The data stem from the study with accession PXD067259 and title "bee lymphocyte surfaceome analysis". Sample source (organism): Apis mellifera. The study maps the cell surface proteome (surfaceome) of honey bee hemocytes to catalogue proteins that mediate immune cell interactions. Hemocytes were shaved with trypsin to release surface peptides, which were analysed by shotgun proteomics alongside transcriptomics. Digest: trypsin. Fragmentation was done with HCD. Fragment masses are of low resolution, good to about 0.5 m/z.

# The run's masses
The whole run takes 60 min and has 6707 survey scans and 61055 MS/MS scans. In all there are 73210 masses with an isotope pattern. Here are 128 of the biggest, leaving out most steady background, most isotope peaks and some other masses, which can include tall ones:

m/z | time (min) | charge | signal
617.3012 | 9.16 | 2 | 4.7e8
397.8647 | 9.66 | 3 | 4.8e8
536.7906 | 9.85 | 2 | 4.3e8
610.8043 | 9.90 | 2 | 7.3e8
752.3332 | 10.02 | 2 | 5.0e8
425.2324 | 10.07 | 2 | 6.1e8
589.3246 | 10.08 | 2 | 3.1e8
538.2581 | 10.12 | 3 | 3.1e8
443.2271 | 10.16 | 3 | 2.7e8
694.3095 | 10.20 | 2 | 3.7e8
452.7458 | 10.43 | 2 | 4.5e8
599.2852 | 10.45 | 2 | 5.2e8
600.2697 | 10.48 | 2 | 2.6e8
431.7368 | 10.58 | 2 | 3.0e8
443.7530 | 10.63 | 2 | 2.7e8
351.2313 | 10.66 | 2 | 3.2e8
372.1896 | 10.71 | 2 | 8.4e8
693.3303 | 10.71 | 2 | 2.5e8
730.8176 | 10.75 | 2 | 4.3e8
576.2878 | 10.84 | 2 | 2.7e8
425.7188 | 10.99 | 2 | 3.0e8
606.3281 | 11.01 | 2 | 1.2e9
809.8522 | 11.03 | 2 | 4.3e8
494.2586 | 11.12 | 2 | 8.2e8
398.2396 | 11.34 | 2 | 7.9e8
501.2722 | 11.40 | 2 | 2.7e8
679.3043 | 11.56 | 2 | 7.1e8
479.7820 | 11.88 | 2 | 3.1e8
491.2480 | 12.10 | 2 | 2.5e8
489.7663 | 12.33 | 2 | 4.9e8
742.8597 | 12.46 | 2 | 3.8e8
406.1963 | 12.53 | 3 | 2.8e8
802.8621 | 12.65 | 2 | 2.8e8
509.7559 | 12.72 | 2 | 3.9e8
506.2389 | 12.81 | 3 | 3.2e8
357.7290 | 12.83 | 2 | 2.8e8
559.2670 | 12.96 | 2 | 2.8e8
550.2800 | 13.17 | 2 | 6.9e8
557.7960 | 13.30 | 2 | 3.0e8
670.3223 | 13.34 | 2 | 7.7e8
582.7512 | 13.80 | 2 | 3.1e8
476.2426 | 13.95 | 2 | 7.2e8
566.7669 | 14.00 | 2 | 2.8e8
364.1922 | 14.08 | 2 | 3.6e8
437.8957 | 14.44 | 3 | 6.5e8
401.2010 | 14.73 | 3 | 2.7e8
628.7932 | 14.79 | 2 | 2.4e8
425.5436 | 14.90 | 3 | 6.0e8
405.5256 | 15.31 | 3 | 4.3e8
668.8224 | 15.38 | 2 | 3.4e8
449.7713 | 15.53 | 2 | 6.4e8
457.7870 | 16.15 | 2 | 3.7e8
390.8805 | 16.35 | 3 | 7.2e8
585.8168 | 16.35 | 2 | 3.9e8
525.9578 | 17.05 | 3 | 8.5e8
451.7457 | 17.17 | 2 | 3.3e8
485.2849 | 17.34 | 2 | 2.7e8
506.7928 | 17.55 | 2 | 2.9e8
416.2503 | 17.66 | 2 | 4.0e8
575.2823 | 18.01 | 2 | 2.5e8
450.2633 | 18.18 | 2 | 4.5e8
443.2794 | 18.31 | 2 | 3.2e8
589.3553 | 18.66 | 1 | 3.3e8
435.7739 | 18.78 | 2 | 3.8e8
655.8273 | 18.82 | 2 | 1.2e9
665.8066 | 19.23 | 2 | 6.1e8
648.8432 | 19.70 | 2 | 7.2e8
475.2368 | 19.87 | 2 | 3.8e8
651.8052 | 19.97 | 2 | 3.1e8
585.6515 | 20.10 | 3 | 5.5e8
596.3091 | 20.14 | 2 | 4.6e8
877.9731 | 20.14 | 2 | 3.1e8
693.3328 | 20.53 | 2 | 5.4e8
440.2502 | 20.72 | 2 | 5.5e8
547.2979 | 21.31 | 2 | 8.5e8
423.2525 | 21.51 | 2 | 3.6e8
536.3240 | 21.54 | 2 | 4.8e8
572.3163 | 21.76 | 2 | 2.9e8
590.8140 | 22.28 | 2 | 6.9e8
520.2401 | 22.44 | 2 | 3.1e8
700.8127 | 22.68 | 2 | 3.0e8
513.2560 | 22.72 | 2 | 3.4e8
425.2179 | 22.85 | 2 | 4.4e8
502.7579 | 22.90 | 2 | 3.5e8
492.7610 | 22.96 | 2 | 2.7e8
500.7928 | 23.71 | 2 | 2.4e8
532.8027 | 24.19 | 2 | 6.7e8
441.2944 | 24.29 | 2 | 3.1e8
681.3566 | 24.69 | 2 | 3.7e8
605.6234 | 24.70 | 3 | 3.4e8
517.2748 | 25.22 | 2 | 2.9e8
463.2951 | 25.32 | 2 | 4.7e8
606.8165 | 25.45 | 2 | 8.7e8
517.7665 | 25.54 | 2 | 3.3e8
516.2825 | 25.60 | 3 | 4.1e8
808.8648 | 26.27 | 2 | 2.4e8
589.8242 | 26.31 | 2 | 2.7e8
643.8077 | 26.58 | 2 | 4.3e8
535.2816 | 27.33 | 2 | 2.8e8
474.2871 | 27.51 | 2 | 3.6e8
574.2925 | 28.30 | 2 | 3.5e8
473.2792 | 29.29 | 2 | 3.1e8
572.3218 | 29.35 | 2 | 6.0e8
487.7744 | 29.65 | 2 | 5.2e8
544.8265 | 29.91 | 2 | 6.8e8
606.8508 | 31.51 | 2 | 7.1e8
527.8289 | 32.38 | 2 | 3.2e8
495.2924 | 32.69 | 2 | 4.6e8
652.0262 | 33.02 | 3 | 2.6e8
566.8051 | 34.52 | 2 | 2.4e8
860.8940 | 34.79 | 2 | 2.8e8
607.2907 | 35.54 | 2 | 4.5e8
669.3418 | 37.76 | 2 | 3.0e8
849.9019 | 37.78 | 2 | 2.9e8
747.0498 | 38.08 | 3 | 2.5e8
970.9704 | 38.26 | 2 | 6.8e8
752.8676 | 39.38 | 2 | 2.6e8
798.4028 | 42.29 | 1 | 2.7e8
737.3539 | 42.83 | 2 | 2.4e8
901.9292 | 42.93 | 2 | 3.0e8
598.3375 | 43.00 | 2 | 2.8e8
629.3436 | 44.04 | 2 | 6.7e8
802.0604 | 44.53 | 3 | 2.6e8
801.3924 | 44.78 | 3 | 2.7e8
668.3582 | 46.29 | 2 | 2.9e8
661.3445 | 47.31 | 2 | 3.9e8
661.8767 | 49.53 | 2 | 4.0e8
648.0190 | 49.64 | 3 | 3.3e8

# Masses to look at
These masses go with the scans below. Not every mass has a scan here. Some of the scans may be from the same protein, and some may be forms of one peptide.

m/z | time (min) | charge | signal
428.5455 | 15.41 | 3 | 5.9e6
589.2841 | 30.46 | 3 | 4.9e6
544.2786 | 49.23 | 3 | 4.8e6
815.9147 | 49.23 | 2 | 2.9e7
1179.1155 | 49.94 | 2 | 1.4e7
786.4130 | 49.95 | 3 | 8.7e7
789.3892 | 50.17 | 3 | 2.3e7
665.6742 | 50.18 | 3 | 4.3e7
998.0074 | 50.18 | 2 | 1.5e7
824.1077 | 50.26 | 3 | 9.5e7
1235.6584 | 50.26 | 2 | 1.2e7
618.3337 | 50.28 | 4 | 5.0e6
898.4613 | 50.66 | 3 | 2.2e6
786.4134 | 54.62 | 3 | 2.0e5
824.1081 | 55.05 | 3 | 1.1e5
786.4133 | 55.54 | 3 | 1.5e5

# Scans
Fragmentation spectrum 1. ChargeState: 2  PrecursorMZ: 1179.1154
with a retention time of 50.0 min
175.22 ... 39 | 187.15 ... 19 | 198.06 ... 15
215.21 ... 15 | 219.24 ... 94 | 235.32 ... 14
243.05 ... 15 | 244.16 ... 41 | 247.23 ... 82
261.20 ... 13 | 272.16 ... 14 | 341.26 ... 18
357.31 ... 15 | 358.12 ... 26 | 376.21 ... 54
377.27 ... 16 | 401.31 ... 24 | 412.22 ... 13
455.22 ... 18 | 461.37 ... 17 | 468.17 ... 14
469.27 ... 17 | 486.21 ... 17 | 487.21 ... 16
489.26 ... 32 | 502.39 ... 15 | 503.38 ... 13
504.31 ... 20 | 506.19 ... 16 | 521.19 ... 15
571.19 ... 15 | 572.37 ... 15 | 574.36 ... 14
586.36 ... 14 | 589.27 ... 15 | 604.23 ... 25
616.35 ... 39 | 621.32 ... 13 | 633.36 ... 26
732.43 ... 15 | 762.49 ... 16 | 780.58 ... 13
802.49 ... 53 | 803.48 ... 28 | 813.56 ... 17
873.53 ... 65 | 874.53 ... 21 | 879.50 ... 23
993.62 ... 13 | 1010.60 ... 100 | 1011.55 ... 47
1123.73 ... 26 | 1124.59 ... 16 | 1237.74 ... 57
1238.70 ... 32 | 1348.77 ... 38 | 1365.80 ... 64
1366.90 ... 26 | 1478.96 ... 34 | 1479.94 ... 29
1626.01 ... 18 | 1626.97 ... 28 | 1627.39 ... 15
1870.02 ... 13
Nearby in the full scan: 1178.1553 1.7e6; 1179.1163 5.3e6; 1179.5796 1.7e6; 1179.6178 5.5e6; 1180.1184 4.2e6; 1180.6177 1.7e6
What each peak is: y1 at 175.22, y3 at 401.31, y4 at 502.39, y5 at 616.35, y7 at 802.49, y8 at 873.53, y9 at 1010.60, y10 at 1123.73, y11 at 1237.74, y12 at 1365.80, y13 at 1478.96, y14 at 1626.01, y14^2 at 813.56, b2 at 247.23, b3 at 376.21, b4 at 489.26, b5 at 604.23, b6 at 732.43, b7 at 879.50, y9-NH3 at 993.62, y12-NH3 at 1348.77, b5-H2O at 586.36, a2 at 219.24, a4 at 461.37, b3 13C at 377.27, y7 13C at 803.48, y8 13C at 874.53, y9 13C at 1011.55, y10 13C at 1124.59, y11 13C at 1238.70, y12 13C at 1366.90, y13 13C at 1479.94
Top candidate: FVELDQFIQNLHAGENTIIR - 0.99

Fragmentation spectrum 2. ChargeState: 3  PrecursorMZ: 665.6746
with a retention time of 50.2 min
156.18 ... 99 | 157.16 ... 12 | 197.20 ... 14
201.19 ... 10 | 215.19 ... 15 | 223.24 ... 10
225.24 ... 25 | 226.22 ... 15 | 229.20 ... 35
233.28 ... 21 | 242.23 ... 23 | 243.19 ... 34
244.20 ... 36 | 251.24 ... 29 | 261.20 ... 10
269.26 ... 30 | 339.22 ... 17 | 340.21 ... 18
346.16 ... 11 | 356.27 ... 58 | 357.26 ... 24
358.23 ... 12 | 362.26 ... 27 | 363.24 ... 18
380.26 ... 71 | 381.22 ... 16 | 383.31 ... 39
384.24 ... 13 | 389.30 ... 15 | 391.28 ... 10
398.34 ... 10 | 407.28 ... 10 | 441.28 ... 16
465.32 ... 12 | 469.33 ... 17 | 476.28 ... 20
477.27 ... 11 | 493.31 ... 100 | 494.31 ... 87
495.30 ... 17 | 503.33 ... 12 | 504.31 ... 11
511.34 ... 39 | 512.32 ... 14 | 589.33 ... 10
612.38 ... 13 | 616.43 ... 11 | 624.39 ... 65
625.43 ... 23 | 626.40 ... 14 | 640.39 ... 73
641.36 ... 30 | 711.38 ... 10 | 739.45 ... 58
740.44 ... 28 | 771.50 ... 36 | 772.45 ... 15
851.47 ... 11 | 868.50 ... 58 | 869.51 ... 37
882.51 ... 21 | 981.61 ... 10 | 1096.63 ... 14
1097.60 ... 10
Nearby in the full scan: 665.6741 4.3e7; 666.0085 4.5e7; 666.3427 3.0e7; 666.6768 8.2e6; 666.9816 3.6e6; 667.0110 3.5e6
What each peak is: y1 at 156.18, y2 at 269.26, y3 at 383.31, y4 at 511.34, y5 at 624.39, y6 at 771.50, b2 at 243.19, b3 at 380.26, b4 at 493.31, b5 at 640.39, b6 at 739.45, b7 at 868.50, b8 at 981.61, b9 at 1096.63, y2-H2O at 251.24, y7-NH3 at 882.51, b2-H2O at 225.24, b3-H2O at 362.26, b4-NH3 at 476.28, b7-NH3 at 851.47, a2 at 215.19, a4 at 465.32, a5 at 612.38, b3 13C at 381.22, y3 13C at 384.24, y4 13C at 512.32, y5 13C at 625.43, b5 13C at 641.36, b6 13C at 740.44, y6 13C at 772.45, b7 13C at 869.51, b9 13C at 1097.60
Top candidate: NQHLFVELDQFIQNLH - 0.99

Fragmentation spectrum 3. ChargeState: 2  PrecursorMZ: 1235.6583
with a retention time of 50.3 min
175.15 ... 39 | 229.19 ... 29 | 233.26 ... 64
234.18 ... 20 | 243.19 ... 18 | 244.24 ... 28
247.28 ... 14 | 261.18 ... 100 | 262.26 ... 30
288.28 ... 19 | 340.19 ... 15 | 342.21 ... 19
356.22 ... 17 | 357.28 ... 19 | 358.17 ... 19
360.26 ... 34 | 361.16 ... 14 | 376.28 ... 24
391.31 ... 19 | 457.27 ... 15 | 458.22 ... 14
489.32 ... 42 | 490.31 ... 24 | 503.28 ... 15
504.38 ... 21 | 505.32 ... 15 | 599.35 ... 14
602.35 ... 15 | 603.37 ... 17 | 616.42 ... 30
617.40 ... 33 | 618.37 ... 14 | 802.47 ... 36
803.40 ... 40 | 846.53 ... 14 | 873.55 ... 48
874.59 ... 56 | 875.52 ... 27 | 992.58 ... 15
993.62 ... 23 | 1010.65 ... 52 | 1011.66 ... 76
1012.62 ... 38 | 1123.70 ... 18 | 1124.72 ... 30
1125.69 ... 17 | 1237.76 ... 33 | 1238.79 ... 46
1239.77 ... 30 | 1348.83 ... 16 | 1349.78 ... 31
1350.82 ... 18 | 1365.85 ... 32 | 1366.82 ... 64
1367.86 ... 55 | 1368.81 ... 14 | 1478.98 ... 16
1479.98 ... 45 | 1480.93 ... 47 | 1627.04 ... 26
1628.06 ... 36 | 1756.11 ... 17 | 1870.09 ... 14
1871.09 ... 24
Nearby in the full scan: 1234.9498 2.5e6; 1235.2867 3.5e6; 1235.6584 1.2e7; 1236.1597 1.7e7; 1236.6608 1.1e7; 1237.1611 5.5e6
Against scan 1, the neutral mass is about 113.09 Da heavier. The peaks in common include that scan's y5, y7, y8, y9, y10, y11, y12 and y13. Shifted by that mass: that scan's b2 to 360.26 (b3 here), b3 to 489.32 (b4 here), b4 to 602.35 (b5 here), b7 to 992.58 (b8 here).
What each peak is: y1 at 175.15, y2 at 288.28, y5 at 616.42, y7 at 802.47, y8 at 873.55, y9 at 1010.65, y10 at 1123.70, y11 at 1237.76, y12 at 1365.85, y13 at 1478.98, b2 at 261.18, b3 at 360.26, b4 at 489.32, b5 at 602.35, b8 at 992.58, y5-NH3 at 599.35, y9-NH3 at 993.62, y12-NH3 at 1348.83, b2-H2O at 243.19, b3-H2O at 342.21, a2 at 233.26
Top candidate: LFVELDQFIQNLHAGENTIIR - 0.99

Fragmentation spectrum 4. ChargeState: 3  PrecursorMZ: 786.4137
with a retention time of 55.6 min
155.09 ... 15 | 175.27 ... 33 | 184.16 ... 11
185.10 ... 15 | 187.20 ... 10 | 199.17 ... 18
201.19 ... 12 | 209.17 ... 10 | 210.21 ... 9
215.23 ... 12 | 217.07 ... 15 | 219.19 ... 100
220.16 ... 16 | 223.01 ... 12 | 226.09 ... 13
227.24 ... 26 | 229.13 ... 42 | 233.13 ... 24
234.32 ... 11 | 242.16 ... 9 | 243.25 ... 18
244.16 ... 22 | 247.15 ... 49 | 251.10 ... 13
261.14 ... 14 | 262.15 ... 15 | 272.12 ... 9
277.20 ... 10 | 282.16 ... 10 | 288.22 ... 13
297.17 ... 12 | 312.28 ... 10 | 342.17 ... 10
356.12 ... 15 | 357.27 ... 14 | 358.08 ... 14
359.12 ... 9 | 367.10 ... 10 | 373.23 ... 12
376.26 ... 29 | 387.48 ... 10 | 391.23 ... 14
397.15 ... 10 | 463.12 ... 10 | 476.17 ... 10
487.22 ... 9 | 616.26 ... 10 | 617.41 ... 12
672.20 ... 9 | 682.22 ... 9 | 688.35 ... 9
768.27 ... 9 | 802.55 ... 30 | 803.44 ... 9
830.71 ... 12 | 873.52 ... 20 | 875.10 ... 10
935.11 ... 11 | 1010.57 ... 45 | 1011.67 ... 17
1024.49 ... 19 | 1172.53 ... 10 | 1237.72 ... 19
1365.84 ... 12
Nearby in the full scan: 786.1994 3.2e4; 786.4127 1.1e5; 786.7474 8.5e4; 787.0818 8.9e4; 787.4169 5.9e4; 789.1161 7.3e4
Same neutral mass as scan 1, at another charge, but 6 min later. The peaks in common include scan 1's b2, b3, y1, y7, y8, y9, y11 and y12.
What each peak is: y1 at 175.27, y2 at 288.22, y3^2 at 201.19, y6^2 at 373.23, y7 at 802.55, y8 at 873.52, y9 at 1010.57, y11 at 1237.72, y12 at 1365.84, y16^2 at 935.11, b2 at 247.15, b3 at 376.26, b2-H2O at 229.13, a2 at 219.19, y7 13C at 803.44, y9 13C at 1011.67
Top candidate: FVELDQFIQNLHAGENTIIR - 0.99

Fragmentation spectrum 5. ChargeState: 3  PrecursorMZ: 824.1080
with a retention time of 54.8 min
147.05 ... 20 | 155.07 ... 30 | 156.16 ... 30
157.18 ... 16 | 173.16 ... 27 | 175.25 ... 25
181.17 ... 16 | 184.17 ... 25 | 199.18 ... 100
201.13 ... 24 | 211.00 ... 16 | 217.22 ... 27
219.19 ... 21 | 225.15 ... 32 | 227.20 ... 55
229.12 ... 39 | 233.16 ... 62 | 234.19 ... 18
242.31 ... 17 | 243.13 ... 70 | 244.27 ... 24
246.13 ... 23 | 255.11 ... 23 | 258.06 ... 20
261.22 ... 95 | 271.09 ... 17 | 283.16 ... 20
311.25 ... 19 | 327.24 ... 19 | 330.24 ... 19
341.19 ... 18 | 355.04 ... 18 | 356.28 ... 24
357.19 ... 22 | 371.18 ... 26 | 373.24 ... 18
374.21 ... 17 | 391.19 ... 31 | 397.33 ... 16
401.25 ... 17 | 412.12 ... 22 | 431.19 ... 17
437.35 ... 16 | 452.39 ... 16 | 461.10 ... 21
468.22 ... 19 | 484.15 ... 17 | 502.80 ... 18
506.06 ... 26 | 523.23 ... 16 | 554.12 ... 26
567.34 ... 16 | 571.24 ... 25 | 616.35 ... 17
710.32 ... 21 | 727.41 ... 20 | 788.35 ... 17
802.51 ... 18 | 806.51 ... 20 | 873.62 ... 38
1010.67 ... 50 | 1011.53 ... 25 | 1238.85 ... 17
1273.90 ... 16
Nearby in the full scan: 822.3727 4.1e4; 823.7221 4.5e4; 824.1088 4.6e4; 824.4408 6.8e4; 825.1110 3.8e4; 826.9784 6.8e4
The same neutral mass as scan 3, at another charge, but 4 min later. The peaks in common include scan 3's b2, y1, y5, y7, y8 and y9.
What each peak is: y1 at 175.25, y3 at 401.25, y5 at 616.35, y7 at 802.51, y8 at 873.62, y8^2 at 437.35, y9 at 1010.67, y9^2 at 506.06, b2 at 261.22, b2-H2O at 243.13, a2 at 233.16, y9 13C at 1011.53
Top candidate: LFVELDQFIQNLHAGENTIIR - 0.90

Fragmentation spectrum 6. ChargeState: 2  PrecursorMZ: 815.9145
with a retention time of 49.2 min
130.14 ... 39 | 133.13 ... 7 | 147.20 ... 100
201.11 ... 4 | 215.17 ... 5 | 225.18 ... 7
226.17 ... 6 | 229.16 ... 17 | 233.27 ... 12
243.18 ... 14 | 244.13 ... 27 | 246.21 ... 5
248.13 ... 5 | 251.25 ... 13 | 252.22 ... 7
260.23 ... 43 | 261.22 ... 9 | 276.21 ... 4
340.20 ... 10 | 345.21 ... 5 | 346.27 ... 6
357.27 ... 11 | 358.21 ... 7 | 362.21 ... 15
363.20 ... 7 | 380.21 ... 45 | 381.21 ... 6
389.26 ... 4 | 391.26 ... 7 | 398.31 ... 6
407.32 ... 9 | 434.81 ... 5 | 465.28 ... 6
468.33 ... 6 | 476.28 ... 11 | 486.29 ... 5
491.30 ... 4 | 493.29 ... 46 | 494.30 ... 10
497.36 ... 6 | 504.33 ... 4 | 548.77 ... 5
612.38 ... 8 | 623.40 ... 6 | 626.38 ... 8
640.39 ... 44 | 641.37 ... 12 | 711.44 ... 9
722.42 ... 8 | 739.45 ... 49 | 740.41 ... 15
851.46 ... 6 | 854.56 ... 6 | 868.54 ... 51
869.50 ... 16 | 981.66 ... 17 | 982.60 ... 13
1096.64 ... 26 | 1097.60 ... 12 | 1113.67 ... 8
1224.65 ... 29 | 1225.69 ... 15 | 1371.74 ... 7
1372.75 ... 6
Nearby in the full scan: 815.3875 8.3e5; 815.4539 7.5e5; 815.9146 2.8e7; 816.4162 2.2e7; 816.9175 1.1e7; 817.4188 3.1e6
Compared with scan 2, the neutral mass is about 364.19 Da lighter. Shared peaks include that scan's b2, b3, b4, b5, b6, b7, b8 and b9. Moved by the same mass: that scan's y4 to 147.20 (y1 here), y5 to 260.23 (y2 here), y6 to 407.32 (y3 here).
What each peak is: y1 at 147.20, y2 at 260.23, y3 at 407.32, b2 at 243.18, b3 at 380.21, b4 at 493.29, b5 at 640.39, b6 at 739.45, b7 at 868.54, b7^2 at 434.81, b8 at 981.66, b8^2 at 491.30, b9 at 1096.64, b10 at 1224.65, y1-NH3 at 130.14, y3-H2O at 389.26, b2-H2O at 225.18, b3-H2O at 362.21, b4-NH3 at 476.28, b5-NH3 at 623.40, b6-NH3 at 722.42, b7-NH3 at 851.46, a2 at 215.17, a4 at 465.28, a5 at 612.38, a6 at 711.44, b3 13C at 381.21, b4 13C at 494.30, b5 13C at 641.37, b6 13C at 740.41, b7 13C at 869.50, b8 13C at 982.60, b9 13C at 1097.60, b10 13C at 1225.69
Top candidate: NQHLFVELDQFIQ - 0.99

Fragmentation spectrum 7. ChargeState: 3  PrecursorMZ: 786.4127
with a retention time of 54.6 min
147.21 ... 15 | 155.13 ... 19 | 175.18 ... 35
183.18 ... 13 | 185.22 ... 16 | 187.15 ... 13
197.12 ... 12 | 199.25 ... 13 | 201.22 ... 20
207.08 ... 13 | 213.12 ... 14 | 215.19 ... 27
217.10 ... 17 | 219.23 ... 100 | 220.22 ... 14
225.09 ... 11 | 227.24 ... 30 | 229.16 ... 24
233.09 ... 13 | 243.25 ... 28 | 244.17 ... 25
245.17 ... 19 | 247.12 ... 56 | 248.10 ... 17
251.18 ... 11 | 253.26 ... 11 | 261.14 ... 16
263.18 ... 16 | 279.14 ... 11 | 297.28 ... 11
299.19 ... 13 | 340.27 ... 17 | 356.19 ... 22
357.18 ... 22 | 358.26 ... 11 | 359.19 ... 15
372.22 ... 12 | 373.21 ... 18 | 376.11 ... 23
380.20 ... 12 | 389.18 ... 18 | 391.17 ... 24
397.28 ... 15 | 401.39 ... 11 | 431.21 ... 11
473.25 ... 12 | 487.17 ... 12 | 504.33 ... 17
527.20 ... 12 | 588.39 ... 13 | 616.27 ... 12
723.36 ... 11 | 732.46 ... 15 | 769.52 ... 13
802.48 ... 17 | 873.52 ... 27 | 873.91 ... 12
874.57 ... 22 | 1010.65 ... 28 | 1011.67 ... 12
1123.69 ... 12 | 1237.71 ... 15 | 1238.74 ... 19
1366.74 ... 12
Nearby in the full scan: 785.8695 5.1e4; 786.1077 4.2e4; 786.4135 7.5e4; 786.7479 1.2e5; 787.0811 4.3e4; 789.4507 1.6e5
The same neutral mass as scan 1, in a different charge state, but 5 min later. The peaks in common include that scan's y1, y3, y5, y7, y8, y9, y10 and y11.
What each peak is: y1 at 175.18, y3 at 401.39, y3^2 at 201.22, y5 at 616.27, y6^2 at 373.21, y7 at 802.48, y8 at 873.52, y9 at 1010.65, y10 at 1123.69, y11 at 1237.71, b2 at 247.12, b3 at 376.11, b6 at 732.46, b2-H2O at 229.16, b13-H2O^2 at 769.52, a2 at 219.23, y9 13C at 1011.67
Top candidate: FVELDQFIQNLHAGENTIIR - 0.99

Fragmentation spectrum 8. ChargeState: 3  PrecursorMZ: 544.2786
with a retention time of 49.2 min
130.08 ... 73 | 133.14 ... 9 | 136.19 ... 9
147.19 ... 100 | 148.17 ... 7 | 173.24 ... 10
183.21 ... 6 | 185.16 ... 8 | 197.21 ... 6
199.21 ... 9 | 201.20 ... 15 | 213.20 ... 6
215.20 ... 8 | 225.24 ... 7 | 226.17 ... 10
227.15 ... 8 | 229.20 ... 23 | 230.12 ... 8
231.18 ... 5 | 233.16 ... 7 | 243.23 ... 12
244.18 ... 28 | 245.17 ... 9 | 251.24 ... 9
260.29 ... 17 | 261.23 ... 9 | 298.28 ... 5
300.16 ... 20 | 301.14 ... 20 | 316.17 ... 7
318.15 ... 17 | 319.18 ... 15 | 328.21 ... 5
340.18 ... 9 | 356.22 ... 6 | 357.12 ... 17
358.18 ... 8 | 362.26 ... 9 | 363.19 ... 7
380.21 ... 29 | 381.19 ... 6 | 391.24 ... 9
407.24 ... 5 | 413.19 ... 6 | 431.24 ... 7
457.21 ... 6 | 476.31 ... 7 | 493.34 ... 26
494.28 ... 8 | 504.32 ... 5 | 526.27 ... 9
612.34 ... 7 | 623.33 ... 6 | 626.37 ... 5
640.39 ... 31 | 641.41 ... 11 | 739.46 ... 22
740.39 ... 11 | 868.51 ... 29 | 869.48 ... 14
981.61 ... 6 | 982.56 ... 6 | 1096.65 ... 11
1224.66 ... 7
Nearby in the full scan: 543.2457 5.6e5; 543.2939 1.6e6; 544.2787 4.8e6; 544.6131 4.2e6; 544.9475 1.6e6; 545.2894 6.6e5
Same neutral mass as scan 6, at another charge and at about the same time. Shared peaks include that scan's b6, b7, b8, b9, b10, y1, y2 and y3.
What each peak is: y1 at 147.19, y2 at 260.29, y3 at 407.24, b2 at 243.23, b3 at 380.21, b4 at 493.34, b5 at 640.39, b6 at 739.46, b7 at 868.51, b8 at 981.61, b9 at 1096.65, b10 at 1224.66, y1-NH3 at 130.08, b2-H2O at 225.24, b2-NH3 at 226.17, b3-H2O at 362.26, b4-NH3 at 476.31, b5-NH3 at 623.33, a2 at 215.20, b3 13C at 381.19, b4 13C at 494.28, b5 13C at 641.41, b6 13C at 740.39, b7 13C at 869.48
Top candidate: NQHLFVELDQFIQ - 0.99

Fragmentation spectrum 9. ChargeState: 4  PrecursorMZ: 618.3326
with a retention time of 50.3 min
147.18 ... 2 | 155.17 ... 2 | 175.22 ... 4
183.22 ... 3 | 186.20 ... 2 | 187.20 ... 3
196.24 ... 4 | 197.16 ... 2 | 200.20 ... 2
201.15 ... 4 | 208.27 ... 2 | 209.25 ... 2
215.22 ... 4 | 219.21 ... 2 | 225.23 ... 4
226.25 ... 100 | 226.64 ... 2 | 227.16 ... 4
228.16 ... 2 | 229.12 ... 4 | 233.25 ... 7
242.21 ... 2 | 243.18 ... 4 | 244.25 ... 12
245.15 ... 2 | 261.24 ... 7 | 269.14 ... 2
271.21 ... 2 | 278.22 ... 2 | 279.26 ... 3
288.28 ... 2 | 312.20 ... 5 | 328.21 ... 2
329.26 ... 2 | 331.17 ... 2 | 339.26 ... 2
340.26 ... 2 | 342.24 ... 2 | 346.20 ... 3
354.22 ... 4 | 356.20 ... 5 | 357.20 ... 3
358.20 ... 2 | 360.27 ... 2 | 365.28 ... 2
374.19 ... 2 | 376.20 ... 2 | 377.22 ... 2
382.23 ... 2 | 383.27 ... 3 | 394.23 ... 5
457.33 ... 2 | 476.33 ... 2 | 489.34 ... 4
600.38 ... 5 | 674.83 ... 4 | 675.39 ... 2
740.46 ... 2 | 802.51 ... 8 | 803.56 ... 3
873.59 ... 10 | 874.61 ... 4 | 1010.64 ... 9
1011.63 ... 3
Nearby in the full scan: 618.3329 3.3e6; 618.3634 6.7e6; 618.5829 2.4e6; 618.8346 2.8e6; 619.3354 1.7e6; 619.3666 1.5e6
Same neutral mass as scan 3, at another charge and at about the same time. Shared peaks include scan 3's b2, b3, b4, y1, y2, y7, y8 and y9.
What each peak is: y1 at 175.22, y2 at 288.28, y7 at 802.51, y8 at 873.59, y9 at 1010.64, b2 at 261.24, b3 at 360.27, b4 at 489.34, b2-H2O at 243.18, b2-NH3 at 244.25, a2 at 233.25, y7 13C at 803.56, y8 13C at 874.61, y9 13C at 1011.63
Top candidate: LFVELDQFIQNLHAGENTIIR - 0.90

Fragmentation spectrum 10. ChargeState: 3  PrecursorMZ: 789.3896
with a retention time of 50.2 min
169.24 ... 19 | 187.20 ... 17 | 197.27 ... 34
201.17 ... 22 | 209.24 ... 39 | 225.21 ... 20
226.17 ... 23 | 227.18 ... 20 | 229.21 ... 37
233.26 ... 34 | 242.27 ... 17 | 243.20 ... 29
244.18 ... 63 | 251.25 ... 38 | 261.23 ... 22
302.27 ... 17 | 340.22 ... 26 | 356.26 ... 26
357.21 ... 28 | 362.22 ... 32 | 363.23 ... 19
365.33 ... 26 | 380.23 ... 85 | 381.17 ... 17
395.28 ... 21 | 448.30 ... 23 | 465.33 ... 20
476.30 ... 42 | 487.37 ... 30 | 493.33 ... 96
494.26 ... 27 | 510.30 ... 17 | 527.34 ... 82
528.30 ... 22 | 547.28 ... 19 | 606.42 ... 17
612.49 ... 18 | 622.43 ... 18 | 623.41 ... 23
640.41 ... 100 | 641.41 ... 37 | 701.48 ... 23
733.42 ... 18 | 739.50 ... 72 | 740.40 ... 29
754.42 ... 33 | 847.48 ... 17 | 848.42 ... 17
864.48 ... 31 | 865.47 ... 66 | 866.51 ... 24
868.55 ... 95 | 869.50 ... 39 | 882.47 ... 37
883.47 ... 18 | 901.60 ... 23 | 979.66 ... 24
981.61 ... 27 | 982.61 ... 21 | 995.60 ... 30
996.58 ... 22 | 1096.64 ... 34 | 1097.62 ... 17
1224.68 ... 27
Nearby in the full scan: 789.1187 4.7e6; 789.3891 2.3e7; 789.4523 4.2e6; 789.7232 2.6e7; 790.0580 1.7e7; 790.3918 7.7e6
Against scan 2, the neutral mass is about 371.14 Da heavier. The two peak together, so the shorter may have broken off the longer in the ion source. The peaks in common include that scan's b2, b3, b4, b6, b7, b8 and b9. Moved by the same mass: that scan's y1 to 527.34 (y5 here), y3 to 754.42 (y7 here), y4 to 882.47 (y8 here), y5 to 995.60 (y9 here).
What each peak is: y5 at 527.34, y7 at 754.42, y8 at 882.47, y9 at 995.60, b2 at 243.20, b3 at 380.23, b4 at 493.33, b6 at 739.50, b7 at 868.55, b8 at 981.61, b9 at 1096.64, b10 at 1224.68, y5-NH3 at 510.30, y8-NH3 at 865.47, b2-H2O at 225.21, b2-NH3 at 226.17, b3-H2O at 362.22, b4-NH3 at 476.30, a4 at 465.33, b5-H2O or y6-H2O at 622.43, b5-NH3 or y6-NH3 at 623.41, y6 or b5 at 640.41, b3 13C at 381.17, b4 13C at 494.26, y5 13C at 528.30, b6 13C at 740.40, y8-NH3 13C at 866.51, b7 13C at 869.50, y8 13C at 883.47, b8 13C at 982.61, y9 13C at 996.58, b9 13C at 1097.62
Top candidate: NQHLFVELDQFIQNLHAGEN - 0.98

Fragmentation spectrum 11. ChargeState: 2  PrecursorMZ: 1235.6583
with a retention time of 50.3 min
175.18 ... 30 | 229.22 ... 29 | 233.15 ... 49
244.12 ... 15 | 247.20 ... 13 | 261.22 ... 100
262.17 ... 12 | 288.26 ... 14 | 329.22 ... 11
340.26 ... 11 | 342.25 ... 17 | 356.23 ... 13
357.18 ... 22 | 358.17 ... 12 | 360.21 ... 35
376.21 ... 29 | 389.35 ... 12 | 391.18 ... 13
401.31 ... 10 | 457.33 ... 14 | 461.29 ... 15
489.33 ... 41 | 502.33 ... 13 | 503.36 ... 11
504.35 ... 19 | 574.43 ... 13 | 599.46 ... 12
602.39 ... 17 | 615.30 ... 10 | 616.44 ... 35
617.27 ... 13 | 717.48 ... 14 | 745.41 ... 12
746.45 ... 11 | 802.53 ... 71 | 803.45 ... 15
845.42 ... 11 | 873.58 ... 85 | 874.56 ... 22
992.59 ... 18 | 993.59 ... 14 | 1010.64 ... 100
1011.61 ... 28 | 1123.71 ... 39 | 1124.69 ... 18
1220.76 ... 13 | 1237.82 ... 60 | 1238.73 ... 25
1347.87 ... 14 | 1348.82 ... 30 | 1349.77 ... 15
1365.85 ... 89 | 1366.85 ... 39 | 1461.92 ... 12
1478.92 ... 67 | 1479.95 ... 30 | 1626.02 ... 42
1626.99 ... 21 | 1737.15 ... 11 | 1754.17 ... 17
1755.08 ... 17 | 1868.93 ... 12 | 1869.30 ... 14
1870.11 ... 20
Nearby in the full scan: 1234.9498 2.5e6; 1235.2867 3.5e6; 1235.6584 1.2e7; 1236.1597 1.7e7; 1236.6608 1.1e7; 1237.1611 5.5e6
The same precursor as scan 3 and at about the same time. Recurring here: scan 3's y5, y7, y8, y9, y10, y11, y12 and y13.
What each peak is: y1 at 175.18, y2 at 288.26, y3 at 401.31, y4 at 502.33, y5 at 616.44, y6 at 745.41, y7 at 802.53, y8 at 873.58, y9 at 1010.64, y10 at 1123.71, y11 at 1237.82, y12 at 1365.85, y13 at 1478.92, y14 at 1626.02, y15 at 1754.17, y16 at 1868.93, b2 at 261.22, b3 at 360.21, b4 at 489.33, b5 at 602.39, b6 at 717.48, b7 at 845.42, b8 at 992.59, b11 at 1347.87, y5-NH3 at 599.46, y11-NH3 at 1220.76, y12-NH3 at 1348.82, y13-NH3 at 1461.92, b3-H2O at 342.25, a2 at 233.15, a4 at 461.29, a5 at 574.43, y5 13C at 617.27, y7 13C at 803.45, y8 13C at 874.56, y9 13C at 1011.61, y10 13C at 1124.69, y11 13C at 1238.73, y12-NH3 13C at 1349.77, y12 13C at 1366.85, y13 13C at 1479.95, y14 13C at 1626.99, y15 13C at 1755.08
Top candidate: LFVELDQFIQNLHAGENTIIR - 0.99

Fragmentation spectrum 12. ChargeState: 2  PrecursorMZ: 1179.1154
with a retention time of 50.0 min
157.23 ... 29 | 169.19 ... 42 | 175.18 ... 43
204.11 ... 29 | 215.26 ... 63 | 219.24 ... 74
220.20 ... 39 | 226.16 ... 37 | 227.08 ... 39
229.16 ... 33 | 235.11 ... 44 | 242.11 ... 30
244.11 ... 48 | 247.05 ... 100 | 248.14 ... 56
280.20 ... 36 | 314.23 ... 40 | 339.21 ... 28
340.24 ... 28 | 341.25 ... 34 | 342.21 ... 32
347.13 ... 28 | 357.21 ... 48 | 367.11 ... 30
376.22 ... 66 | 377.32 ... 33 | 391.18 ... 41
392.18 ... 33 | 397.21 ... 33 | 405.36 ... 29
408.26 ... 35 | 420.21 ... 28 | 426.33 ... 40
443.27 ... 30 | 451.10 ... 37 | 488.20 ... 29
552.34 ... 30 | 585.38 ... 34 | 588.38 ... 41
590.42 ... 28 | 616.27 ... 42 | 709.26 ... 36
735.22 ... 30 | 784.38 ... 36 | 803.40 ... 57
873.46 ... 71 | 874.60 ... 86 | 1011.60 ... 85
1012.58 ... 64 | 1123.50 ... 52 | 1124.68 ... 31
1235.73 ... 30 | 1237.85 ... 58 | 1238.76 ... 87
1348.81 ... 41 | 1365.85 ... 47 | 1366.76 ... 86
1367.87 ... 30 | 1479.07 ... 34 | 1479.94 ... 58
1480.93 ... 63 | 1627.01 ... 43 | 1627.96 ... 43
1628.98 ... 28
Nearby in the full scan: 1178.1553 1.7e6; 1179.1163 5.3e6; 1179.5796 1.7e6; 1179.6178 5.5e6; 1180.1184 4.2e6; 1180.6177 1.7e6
Same precursor as scan 1 and at about the same time. Shared peaks include scan 1's b3, y1, y5, y8, y10, y11, y12 and y13.
What each peak is: y1 at 175.18, y5 at 616.27, y8 at 873.46, y10 at 1123.50, y11 at 1237.85, y12 at 1365.85, y13 at 1479.07, b2 at 247.05, b3 at 376.22, y1-H2O at 157.23, b2-H2O at 229.16, a2 at 219.24, y10 13C at 1124.68
Top candidate: FVELDQFIQNLHAGENTIIR - 0.90

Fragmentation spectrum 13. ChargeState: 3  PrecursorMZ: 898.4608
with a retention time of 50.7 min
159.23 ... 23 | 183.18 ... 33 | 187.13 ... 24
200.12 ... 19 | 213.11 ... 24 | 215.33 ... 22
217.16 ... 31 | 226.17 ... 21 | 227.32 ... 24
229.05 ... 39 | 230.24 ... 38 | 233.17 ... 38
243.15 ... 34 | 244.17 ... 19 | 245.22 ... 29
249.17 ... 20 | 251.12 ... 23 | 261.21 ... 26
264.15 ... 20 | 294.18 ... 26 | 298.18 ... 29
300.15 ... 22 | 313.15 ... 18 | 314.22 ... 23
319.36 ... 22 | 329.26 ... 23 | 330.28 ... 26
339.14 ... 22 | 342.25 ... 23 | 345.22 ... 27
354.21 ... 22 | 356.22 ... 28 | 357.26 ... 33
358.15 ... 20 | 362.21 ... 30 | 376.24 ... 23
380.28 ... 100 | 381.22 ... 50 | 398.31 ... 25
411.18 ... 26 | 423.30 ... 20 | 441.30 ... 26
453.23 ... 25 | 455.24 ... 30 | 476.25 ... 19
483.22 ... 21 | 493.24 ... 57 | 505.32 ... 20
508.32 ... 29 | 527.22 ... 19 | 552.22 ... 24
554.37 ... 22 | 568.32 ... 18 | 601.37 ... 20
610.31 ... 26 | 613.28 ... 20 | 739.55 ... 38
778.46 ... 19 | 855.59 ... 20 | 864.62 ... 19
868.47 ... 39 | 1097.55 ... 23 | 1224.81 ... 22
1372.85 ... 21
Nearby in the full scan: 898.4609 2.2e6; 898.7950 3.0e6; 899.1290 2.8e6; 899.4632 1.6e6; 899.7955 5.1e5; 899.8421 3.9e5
Compared with scan 10, this peptide measures about 327.21 Da heavier. Shared peaks include scan 10's b2, b3, b4, b6 and b7.
What each peak is: y2 at 245.22, b2 at 243.15, b3 at 380.28, b4 at 493.24, b6 at 739.55, b7 at 868.47, b2-NH3 at 226.17, b3-H2O at 362.21, b4-NH3 at 476.25
Top candidate: NQHLFVELDQFIQNLHAGENTII - 0.90

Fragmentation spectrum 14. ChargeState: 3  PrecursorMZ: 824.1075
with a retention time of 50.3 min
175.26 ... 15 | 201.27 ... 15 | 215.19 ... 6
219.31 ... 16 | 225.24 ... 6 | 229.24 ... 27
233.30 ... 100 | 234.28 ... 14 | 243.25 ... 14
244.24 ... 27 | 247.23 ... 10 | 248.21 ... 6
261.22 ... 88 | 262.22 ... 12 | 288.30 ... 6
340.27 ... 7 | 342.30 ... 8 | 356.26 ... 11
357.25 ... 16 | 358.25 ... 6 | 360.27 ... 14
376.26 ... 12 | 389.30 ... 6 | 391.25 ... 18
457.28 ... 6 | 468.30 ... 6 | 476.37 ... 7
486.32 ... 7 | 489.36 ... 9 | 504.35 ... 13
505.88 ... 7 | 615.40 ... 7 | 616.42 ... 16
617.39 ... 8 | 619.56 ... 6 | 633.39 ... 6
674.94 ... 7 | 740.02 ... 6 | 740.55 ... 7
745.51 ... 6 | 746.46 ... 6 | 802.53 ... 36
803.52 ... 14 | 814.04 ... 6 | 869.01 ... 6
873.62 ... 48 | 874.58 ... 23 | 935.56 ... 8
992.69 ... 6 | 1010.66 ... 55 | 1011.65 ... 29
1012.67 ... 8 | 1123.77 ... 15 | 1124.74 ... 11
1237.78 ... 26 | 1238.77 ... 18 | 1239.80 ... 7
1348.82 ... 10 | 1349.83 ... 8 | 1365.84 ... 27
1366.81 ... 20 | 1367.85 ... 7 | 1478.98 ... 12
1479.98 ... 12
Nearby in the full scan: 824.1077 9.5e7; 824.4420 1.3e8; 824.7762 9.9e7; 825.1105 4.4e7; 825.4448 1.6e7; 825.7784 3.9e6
Same neutral mass as scan 9, in a different charge state and at about the same time. Recurring here: scan 9's b2, b3, b4, y1, y2, y7, y8 and y9.
What each peak is: y1 at 175.26, y2 at 288.30, y3^2 at 201.27, y5 at 616.42, y6 at 745.51, y7 at 802.53, y8 at 873.62, y9 at 1010.66, y9^2 at 505.88, y10 at 1123.77, y11 at 1237.78, y11^2 at 619.56, y12 at 1365.84, y13 at 1478.98, y13^2 at 740.02, b2 at 261.22, b3 at 360.27, b4 at 489.36, y12-NH3 at 1348.82, b2-H2O at 243.25, b2-NH3 at 244.24, b3-H2O at 342.30, a2 at 233.30, y7 13C at 803.52, y8 13C at 874.58, y9 13C at 1011.65, y10 13C at 1124.74, y11 13C at 1238.77, y12-NH3 13C at 1349.83, y12 13C at 1366.81, y13 13C at 1479.98
Top candidate: LFVELDQFIQNLHAGENTIIR - 0.99

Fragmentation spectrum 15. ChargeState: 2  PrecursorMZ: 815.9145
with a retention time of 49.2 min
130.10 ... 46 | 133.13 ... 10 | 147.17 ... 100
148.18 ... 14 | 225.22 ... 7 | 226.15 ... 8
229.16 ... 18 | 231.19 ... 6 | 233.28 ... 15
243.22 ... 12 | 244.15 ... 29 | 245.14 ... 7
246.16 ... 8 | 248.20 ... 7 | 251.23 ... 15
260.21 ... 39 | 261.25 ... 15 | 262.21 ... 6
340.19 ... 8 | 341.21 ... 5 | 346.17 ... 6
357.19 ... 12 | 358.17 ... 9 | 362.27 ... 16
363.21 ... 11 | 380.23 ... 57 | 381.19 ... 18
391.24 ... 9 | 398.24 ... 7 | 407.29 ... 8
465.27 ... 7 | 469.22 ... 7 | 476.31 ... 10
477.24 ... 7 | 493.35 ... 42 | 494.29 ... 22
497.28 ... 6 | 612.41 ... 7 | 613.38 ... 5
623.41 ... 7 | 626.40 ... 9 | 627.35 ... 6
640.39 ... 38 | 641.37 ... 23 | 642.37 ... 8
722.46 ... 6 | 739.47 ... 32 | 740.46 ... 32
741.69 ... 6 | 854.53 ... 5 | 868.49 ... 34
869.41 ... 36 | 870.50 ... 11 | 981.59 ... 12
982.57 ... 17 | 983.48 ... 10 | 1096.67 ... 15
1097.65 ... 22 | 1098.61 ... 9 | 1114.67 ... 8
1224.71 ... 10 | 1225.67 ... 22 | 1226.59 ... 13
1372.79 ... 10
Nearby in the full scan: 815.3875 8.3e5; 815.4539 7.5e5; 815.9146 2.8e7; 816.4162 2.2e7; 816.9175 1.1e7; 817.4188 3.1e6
Same precursor as scan 6 and at about the same time. The peaks in common include scan 6's b6, b7, b8, b9, b10, y1, y2 and y3.
What each peak is: y1 at 147.17, y2 at 260.21, y3 at 407.29, b2 at 243.22, b3 at 380.23, b4 at 493.35, b5 at 640.39, b6 at 739.47, b7 at 868.49, b8 at 981.59, b9 at 1096.67, b10 at 1224.71, y1-NH3 at 130.10, b2-H2O at 225.22, b2-NH3 at 226.15, b3-H2O at 362.27, b4-NH3 at 476.31, b5-NH3 at 623.41, b6-NH3 at 722.46, a4 at 465.27, a5 at 612.41, b3 13C at 381.19
Top candidate: NQHLFVELDQFIQ - 0.99

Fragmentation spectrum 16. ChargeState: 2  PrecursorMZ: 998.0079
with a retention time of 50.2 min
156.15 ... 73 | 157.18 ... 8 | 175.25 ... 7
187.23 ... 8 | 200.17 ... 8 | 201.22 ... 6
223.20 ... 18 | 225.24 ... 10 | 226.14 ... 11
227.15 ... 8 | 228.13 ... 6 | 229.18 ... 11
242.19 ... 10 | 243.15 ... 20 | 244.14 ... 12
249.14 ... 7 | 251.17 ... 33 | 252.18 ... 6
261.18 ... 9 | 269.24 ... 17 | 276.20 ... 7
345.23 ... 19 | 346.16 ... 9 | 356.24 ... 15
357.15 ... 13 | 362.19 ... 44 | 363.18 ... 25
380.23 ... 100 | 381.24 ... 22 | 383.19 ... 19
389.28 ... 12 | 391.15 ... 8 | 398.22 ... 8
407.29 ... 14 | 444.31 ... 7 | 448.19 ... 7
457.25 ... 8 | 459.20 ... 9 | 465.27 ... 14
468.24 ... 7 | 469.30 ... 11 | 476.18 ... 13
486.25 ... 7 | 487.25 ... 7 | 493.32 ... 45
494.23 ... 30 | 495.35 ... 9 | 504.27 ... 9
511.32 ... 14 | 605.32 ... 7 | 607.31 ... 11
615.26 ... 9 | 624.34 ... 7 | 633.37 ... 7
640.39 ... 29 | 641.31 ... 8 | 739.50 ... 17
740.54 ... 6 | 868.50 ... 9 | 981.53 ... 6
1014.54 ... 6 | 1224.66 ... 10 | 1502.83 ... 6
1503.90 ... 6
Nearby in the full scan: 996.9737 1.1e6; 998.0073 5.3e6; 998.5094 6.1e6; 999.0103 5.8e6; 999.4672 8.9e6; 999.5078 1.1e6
Same neutral mass as scan 2, at another charge and at about the same time. The peaks in common include scan 2's b6, b7, b8, y1, y2, y3, y4 and y5.
What each peak is: y1 at 156.15, y2 at 269.24, y3 at 383.19, y4 at 511.32, y5 at 624.34, y8 at 1014.54, y12 at 1502.83, b2 at 243.15, b3 at 380.23, b4 at 493.32, b5 at 640.39, b6 at 739.50, b7 at 868.50, b8 at 981.53, b10 at 1224.66, y2-H2O at 251.17, y5-NH3 at 607.31, b2-H2O at 225.24, b2-NH3 at 226.14, b3-H2O at 362.19, b4-NH3 at 476.18, a4 at 465.27, b3 13C at 381.24, b5 13C at 641.31, b6 13C at 740.54, y12 13C at 1503.90
Top candidate: NQHLFVELDQFIQNLH - 0.99

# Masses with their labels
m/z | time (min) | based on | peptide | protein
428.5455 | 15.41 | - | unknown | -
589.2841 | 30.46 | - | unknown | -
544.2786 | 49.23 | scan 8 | NQHLFVELDQFIQ | Hex110
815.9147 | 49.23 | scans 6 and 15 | NQHLFVELDQFIQ | Hex110
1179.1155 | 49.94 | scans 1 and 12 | FVELDQFIQNLHAGENTIIR | Hex110
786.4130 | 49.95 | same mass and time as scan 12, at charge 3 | FVELDQFIQNLHAGENTIIR | Hex110
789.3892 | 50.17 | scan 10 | NQHLFVELDQFIQNLHAGEN | Hex110
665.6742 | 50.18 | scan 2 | NQHLFVELDQFIQNLH | Hex110
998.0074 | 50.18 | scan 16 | NQHLFVELDQFIQNLH | Hex110
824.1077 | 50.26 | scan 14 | LFVELDQFIQNLHAGENTIIR | Hex110
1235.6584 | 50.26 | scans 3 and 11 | LFVELDQFIQNLHAGENTIIR | Hex110
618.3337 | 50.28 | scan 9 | LFVELDQFIQNLHAGENTIIR | Hex110
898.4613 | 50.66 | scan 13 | NQHLFVELDQFIQNLHAGENTII | Hex110
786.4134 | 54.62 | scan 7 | FVELDQFIQNLHAGENTIIR | Hex110
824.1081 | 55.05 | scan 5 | LFVELDQFIQNLHAGENTIIR | Hex110
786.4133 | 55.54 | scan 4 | FVELDQFIQNLHAGENTIIR | Hex110

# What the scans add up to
- Scans 1, 2, 3, 4, 5, 6, 7, 8, 9, 10, 11, 12, 13, 14, 15 and 16: 6 peptides of Hexamerin 110 (Hex110, A0A7M6UMR7). These scans cover residues 555-578 of its 1010 residues.